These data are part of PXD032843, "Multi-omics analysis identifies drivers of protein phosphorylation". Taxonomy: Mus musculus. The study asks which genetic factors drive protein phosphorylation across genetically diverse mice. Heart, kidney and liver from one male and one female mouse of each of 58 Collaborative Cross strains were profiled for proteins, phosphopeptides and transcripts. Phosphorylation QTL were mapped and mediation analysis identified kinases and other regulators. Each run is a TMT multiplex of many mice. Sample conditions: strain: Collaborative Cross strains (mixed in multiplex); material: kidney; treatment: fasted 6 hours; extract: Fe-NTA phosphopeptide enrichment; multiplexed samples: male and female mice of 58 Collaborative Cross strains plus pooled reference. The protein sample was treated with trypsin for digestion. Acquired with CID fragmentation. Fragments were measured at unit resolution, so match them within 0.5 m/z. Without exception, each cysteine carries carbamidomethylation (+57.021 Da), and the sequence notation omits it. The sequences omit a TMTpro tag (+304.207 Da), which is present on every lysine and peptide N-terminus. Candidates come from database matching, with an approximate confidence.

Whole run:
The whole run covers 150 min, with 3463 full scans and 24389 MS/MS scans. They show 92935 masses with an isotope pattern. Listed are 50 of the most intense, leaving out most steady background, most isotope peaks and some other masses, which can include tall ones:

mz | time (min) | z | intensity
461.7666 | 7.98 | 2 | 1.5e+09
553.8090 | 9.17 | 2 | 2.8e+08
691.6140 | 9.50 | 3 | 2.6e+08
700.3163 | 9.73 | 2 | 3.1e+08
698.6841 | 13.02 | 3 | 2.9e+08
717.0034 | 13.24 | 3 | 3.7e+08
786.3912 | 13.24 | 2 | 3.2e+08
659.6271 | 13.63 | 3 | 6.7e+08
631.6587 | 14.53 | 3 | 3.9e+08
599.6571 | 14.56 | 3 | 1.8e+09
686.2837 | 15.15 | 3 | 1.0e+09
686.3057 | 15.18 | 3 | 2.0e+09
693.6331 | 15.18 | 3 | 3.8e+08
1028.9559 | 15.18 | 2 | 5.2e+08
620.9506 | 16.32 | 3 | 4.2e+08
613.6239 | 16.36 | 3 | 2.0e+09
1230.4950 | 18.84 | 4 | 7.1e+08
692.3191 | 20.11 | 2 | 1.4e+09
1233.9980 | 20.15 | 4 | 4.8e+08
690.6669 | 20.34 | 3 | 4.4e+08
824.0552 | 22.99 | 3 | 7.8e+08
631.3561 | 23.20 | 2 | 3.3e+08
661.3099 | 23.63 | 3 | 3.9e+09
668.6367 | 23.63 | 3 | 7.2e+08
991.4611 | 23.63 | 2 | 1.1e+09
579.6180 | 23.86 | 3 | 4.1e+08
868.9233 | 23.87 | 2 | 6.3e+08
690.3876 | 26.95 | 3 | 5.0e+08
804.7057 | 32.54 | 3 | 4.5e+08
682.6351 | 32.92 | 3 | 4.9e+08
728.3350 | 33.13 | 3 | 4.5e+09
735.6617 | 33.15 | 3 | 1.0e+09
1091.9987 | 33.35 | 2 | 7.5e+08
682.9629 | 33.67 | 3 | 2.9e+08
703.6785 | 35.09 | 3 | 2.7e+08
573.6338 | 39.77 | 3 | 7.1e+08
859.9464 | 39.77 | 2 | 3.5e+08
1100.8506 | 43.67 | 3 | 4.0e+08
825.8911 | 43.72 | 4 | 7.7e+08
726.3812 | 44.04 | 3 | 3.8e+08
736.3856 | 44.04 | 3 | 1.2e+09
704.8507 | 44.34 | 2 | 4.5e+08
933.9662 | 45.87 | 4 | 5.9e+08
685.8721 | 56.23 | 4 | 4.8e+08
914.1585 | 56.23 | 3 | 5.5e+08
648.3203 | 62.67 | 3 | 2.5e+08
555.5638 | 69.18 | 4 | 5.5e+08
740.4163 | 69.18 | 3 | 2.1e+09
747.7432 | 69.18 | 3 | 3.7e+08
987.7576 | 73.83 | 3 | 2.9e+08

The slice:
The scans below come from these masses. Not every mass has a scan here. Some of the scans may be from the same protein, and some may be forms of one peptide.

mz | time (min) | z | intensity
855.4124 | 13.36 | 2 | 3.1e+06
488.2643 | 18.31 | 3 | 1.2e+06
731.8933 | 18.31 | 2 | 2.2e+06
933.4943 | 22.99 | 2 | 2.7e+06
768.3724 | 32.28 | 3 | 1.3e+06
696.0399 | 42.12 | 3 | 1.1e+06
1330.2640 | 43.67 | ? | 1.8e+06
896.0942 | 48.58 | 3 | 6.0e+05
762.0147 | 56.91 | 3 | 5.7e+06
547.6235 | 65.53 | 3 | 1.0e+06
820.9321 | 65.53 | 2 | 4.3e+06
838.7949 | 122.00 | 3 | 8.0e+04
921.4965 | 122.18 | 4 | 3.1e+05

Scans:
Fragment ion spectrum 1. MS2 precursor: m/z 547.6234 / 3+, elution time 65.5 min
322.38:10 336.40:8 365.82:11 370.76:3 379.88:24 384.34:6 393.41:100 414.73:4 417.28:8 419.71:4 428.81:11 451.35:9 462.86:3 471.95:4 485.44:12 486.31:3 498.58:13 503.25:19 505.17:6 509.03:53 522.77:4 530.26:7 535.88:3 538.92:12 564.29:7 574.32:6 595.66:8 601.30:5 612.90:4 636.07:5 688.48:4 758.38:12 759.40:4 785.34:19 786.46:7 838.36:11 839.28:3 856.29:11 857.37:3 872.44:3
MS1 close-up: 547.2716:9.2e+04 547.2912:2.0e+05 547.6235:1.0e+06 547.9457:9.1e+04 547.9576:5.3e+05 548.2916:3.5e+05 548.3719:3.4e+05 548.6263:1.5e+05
Annotated peaks: y3+ at 417.28 | y4+ at 530.26 | y5+ at 601.30 | y7+ at 785.34 | y7++ at 393.41 | y8+ at 872.44 | y9++ at 485.44 | b2+ at 505.17 | b5+ at 856.29 | b9++ at 612.90 | b3-H3PO4+ at 574.32 | b5-H3PO4+ at 758.38 | b5-H2O+ at 838.36 | b5-H3PO4+ isotope at 759.40 | y7+ isotope at 786.46 | b5-H2O+ isotope at 839.28 | b5+ isotope at 857.37
First choice: SIS[+79.9663]PSPSAILER (confidence 95%)
From: Sickle tail protein (Skt, A2AQ25)

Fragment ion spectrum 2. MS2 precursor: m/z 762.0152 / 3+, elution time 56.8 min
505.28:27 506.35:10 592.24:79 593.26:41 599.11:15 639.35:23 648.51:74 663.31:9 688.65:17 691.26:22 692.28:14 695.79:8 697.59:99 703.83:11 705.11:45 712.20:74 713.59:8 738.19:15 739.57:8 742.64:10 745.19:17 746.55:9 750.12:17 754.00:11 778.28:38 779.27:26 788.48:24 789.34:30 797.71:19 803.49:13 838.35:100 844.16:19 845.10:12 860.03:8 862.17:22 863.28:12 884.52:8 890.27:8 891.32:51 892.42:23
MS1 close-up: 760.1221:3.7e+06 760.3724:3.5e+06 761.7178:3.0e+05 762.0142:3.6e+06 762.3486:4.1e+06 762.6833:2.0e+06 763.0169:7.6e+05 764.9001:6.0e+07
Annotated peaks: y4+ at 505.28 | y5+ at 592.24 | y6+ at 691.26 | y7+ at 778.28 | y8+ at 891.32 | y12++ at 663.31 | y13++ at 712.20 | b5+ at 862.17 | b10++ at 697.59 | b11++ at 754.00 | b14++ at 890.27 | b10-H3PO4++ at 648.51 | b11-H3PO4++ at 705.11 | y4+ isotope at 506.35 | b5+ isotope at 863.28 | y8+ isotope at 892.42
First choice: DSSTS[+79.9663]PGDYVLSVSENSR (confidence 45%); or DSS[+79.9663]TSPGDYVLSVSENSR (confidence 20%); or DS[+79.9663]STSPGDYVLSVSENSR (confidence 20%)
Localization is not certain.
From: Crk protein (Crk, Q8JZR2)

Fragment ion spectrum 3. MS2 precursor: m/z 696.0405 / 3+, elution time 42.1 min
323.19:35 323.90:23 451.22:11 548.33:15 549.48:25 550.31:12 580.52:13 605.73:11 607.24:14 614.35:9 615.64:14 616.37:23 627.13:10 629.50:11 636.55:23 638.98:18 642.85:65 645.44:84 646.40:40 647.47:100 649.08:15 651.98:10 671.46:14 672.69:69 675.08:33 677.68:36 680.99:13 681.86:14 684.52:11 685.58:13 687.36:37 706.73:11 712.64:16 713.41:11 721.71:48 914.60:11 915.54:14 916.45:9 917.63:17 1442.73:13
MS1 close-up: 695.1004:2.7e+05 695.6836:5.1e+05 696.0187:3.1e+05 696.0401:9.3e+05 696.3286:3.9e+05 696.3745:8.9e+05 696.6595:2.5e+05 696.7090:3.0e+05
Annotated peaks: y1+ at 451.22 | y2+ at 548.33 | y3+ at 645.44 | y3++ at 323.19 | b10++ at 629.50 | b12++ at 721.71 | y10-H2O++ at 681.86 | y11-H3PO4++ at 677.68 | b10-H3PO4++ at 580.52 | b11-H3PO4++ at 615.64 | b12-H3PO4++ at 672.69 | b12-H2O++ at 712.64 | y9++ or a4+ at 607.24 | y3+ isotope at 646.40
First choice: TGATAS[+79.9663]PSAEALPPK (confidence 75%); or TGATASPS[+79.9663]AEALPPK (confidence 10%)
Localization is not certain.
From: A-kinase anchor protein 1, mitochondrial (Akap1, O08715), if the peptide is right

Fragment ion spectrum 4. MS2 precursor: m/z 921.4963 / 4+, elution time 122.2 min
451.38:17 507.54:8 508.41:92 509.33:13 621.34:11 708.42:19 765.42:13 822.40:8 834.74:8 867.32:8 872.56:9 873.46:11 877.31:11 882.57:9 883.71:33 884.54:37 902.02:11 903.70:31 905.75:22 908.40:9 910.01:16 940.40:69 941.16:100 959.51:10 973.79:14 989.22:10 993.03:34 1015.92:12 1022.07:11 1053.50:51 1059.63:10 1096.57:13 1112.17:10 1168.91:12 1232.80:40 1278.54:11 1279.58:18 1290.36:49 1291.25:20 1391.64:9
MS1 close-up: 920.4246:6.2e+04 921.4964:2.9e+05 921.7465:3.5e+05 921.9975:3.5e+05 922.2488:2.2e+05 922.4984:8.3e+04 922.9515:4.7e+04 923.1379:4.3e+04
Annotated peaks: y1+ at 451.38 | y2+ at 508.41 | y3+ at 621.34 | y4+ at 708.42 | y5+ at 765.42 | y16++ at 959.51 | y17++ at 1015.92 | y22++ at 1278.54 | b12++ at 989.22 | b17++ at 1232.80 | b18++ at 1290.36 | b2-H2O+ at 882.57 | a2+ at 872.56 | b12-H3PO4++ or b11++ at 940.40 | y2+ isotope at 509.33
First choice: KYDLESAS[+79.9663]AILPSSALEDPELGSLGK (confidence 45%); or KYDLES[+79.9663]ASAILPSSALEDPELGSLGK (confidence 35%); or KY[+79.9663]DLESASAILPSSALEDPELGSLGK (confidence 5%)
Localization is not certain.
From: Rab11 family-interacting protein 5 (Rab11fip5, Q8R361)

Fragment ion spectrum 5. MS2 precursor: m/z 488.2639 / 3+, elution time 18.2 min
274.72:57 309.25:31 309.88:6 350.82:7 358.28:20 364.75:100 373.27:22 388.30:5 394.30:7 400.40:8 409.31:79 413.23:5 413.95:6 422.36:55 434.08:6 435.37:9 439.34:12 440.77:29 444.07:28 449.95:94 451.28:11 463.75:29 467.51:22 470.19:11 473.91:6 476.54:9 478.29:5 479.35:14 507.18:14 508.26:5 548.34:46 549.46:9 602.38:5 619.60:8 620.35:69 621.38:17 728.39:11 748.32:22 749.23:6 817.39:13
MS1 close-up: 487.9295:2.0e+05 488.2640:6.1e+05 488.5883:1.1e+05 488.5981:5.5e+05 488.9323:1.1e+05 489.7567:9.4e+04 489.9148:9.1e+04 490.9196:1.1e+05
Annotated peaks: y1+ at 451.28 | y2+ at 548.34 | y2++ at 274.72 | y3++ at 358.28 | y4++ at 422.36 | b3+ at 620.35 | b4+ at 748.32 | y3-H3PO4++ at 309.25 | y4-H3PO4++ at 373.27 | y4-H2O++ at 413.23 | b3-H2O+ at 602.38 | b5-H3PO4+ at 817.39 | b5-H3PO4++ at 409.31 | b2+ or b6++ at 507.18 | y2+ isotope at 549.46 | b3+ isotope at 621.38 | b4+ isotope at 749.23
First choice: DSIQS[+79.9663]PK (confidence 99%)
From: Rab11 family-interacting protein 5 (Rab11fip5, Q8R361)

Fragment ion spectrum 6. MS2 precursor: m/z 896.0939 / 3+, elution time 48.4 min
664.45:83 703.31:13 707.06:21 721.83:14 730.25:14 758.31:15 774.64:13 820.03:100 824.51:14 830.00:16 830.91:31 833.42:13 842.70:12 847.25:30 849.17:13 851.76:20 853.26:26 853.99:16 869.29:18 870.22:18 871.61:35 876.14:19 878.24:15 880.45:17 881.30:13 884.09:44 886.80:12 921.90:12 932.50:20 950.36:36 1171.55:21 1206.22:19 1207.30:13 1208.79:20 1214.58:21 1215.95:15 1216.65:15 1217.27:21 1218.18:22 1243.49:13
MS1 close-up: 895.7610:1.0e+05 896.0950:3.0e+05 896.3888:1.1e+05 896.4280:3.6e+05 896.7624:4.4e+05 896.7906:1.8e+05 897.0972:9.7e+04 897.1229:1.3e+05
Annotated peaks: y7+ at 703.31 | y11+ at 1171.55 | y12++ at 664.45 | y13++ at 721.83 | y15++ at 820.03 | b12++ at 871.61 | b19++ at 1206.22 | b6-H3PO4+ at 950.36 | b10++ or b11-H3PO4++ at 758.31
First choice: SWESSS[+79.9663]PVDRPELEAASPTTR (confidence 80%); or SWES[+79.9663]SSPVDRPELEAASPTTR (confidence 5%); or SWESS[+79.9663]SPVDRPELEAASPTTR (confidence 5%)
Localization is not certain.
From: Zinc finger C3HC-type protein 1 (Zc3hc1, Q80YV2)

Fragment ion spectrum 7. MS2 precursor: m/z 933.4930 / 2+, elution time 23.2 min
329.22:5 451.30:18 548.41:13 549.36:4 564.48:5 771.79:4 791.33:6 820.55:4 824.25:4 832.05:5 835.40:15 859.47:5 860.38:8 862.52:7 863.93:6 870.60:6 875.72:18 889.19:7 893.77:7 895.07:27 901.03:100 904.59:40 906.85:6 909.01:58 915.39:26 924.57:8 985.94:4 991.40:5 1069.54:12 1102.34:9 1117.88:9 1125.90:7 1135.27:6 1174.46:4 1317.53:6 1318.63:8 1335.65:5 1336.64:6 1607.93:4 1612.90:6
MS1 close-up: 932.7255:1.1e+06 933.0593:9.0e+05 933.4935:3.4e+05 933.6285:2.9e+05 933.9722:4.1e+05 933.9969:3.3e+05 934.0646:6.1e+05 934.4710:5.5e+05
Annotated peaks: y1+ at 451.30 | y6+ at 820.55 | b5+ at 915.39 | b8+ at 1174.46 | b11-H3PO4+ at 1317.53 | prec-H2O++ at 924.57
First choice: RGS[+79.9663]ETMAGAAVK (confidence 60%); or RGSET[+79.9663]MAGAAVK (confidence 30%)
Localization is not certain.
From: NAD(P)H-hydrate epimerase (Naxe, Q8K4Z3)

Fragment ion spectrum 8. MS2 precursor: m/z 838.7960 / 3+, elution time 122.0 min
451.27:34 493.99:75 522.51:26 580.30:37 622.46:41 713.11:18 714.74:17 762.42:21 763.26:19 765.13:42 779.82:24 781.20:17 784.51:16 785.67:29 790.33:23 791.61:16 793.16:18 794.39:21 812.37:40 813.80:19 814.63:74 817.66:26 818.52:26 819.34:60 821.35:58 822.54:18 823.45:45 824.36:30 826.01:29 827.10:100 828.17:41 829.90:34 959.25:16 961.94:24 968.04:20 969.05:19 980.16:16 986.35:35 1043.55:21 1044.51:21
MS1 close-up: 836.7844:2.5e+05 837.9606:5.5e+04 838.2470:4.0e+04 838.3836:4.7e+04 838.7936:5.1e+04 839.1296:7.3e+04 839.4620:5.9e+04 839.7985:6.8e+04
Annotated peaks: y1+ at 451.27 | y2+ at 580.30 | y6+ at 986.35 | y6++ at 493.99 | y7+ at 1043.55 | y7++ at 522.51 | y12++ at 826.01 | b9++ at 622.46 | b12++ at 765.13 | b13++ at 813.80 | b16++ at 968.04
First choice: NTSGLSS[+79.9663]LVDLGPPLVEK (confidence 20%); or NTSGLS[+79.9663]SLVDLGPPLVEK (confidence 20%); or NTS[+79.9663]GLSSLVDLGPPLVEK (confidence 20%); or NT[+79.9663]SGLSSLVDLGPPLVEK (confidence 10%)
Localization is not certain.
From: Sickle tail protein (Skt, A2AQ25), if the peptide is right

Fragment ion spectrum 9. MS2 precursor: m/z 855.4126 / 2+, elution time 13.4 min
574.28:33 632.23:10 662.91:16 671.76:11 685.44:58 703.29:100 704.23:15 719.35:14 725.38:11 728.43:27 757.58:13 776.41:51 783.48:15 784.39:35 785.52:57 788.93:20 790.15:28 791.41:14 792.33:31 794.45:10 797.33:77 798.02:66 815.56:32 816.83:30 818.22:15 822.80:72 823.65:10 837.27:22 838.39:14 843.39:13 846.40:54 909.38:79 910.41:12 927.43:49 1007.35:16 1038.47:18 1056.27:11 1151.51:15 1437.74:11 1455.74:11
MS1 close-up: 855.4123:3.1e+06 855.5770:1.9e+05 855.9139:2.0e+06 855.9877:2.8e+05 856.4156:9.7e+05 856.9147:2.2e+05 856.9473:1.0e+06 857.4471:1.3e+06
Annotated peaks: y5+ at 574.28 | y6+ at 703.29 | y7+ at 818.22 | b3+ at 725.38 | b5+ at 1007.35 | y10-H3PO4+ at 1151.51 | b4-H3PO4+ at 794.45 | b5-H3PO4+ at 909.38 | b6-H3PO4+ at 1038.47 | b9-H3PO4++ at 662.91 | b10-H3PO4+ at 1437.74 | b10-H3PO4++ at 719.35 | prec-H2O++ at 846.40 | y6+ isotope at 704.23 | b5-H3PO4+ isotope at 910.41
First choice: RTYS[+79.9663]DEASQLR (confidence 65%); or RTYSDEAS[+79.9663]QLR (confidence 30%)
Localization is not certain.
From: Rab11 family-interacting protein 5 (Rab11fip5, Q8R361)

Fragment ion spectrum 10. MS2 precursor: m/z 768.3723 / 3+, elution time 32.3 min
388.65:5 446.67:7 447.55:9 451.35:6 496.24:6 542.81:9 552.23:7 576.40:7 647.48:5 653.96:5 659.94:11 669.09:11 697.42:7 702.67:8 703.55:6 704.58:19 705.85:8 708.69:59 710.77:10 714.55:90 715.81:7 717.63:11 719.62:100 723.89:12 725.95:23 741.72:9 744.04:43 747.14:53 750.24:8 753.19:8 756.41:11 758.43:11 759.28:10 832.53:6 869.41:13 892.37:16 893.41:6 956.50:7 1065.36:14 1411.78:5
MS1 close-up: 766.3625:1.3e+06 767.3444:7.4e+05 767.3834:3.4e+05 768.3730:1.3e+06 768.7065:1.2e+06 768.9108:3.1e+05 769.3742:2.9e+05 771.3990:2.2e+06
Annotated peaks: y7+ at 892.37 | y8++ at 496.24 | y13++ at 717.63 | b6+ at 869.41 | b9++ at 542.81 | b12+ at 1411.78 | b18++ at 1065.36 | y8-H3PO4++ at 447.55 | y13-H3PO4++ at 669.09 | y5+ or y13-H2O++ at 708.69
First choice: SM[+15.9949]GTGDSAGVEVPSS[+79.9663]PLRR (confidence 75%); or SM[+15.9949]GTGDSAGVEVPS[+79.9663]SPLRR (confidence 15%)
Localization is not certain.
From: Zinc finger C3HC-type protein 1 (Zc3hc1, Q80YV2)

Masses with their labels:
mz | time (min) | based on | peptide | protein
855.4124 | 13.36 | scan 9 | RTYS[+79.9663]DEASQLR (site uncertain) | Rab11fip5
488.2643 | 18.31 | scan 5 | DSIQS[+79.9663]PK | Rab11fip5
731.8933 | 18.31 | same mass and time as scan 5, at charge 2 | DSIQS[+79.9663]PK | Rab11fip5
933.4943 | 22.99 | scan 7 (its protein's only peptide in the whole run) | RGS[+79.9663]ETMAGAAVK (site uncertain) | Naxe (rests on one peptide)
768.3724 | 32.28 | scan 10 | SM[+15.9949]GTGDSAGVEVPSS[+79.9663]PLRR (site uncertain) | Zc3hc1
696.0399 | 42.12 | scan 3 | TGATAS[+79.9663]PSAEALPPK (uncertain) | Akap1, if the peptide is right
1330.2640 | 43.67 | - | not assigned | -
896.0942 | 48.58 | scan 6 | SWESSS[+79.9663]PVDRPELEAASPTTR (site uncertain) | Zc3hc1
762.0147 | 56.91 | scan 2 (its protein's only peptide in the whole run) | DSSTS[+79.9663]PGDYVLSVSENSR (site uncertain) | Crk (rests on one peptide)
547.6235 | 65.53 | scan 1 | SIS[+79.9663]PSPSAILER | Skt
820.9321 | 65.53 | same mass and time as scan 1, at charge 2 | SIS[+79.9663]PSPSAILER | Skt
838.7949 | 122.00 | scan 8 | NTSGLSS[+79.9663]LVDLGPPLVEK (only a guess) | Skt, if the peptide is right
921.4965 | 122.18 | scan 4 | KYDLESAS[+79.9663]AILPSSALEDPELGSLGK (site uncertain) | Rab11fip5

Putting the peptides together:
- Scans 4, 5 and 9: 3 peptides of Rab11 family-interacting protein 5 (Rab11fip5, Q8R361). These scans cover residues 202-227, 292-298 and 304-314 of its 645 residues.
- Scans 6 and 10: 2 peptides of Zinc finger C3HC-type protein 1 (Zc3hc1, Q80YV2). These scans cover residues 353-373 and 380-398 of its 501 residues.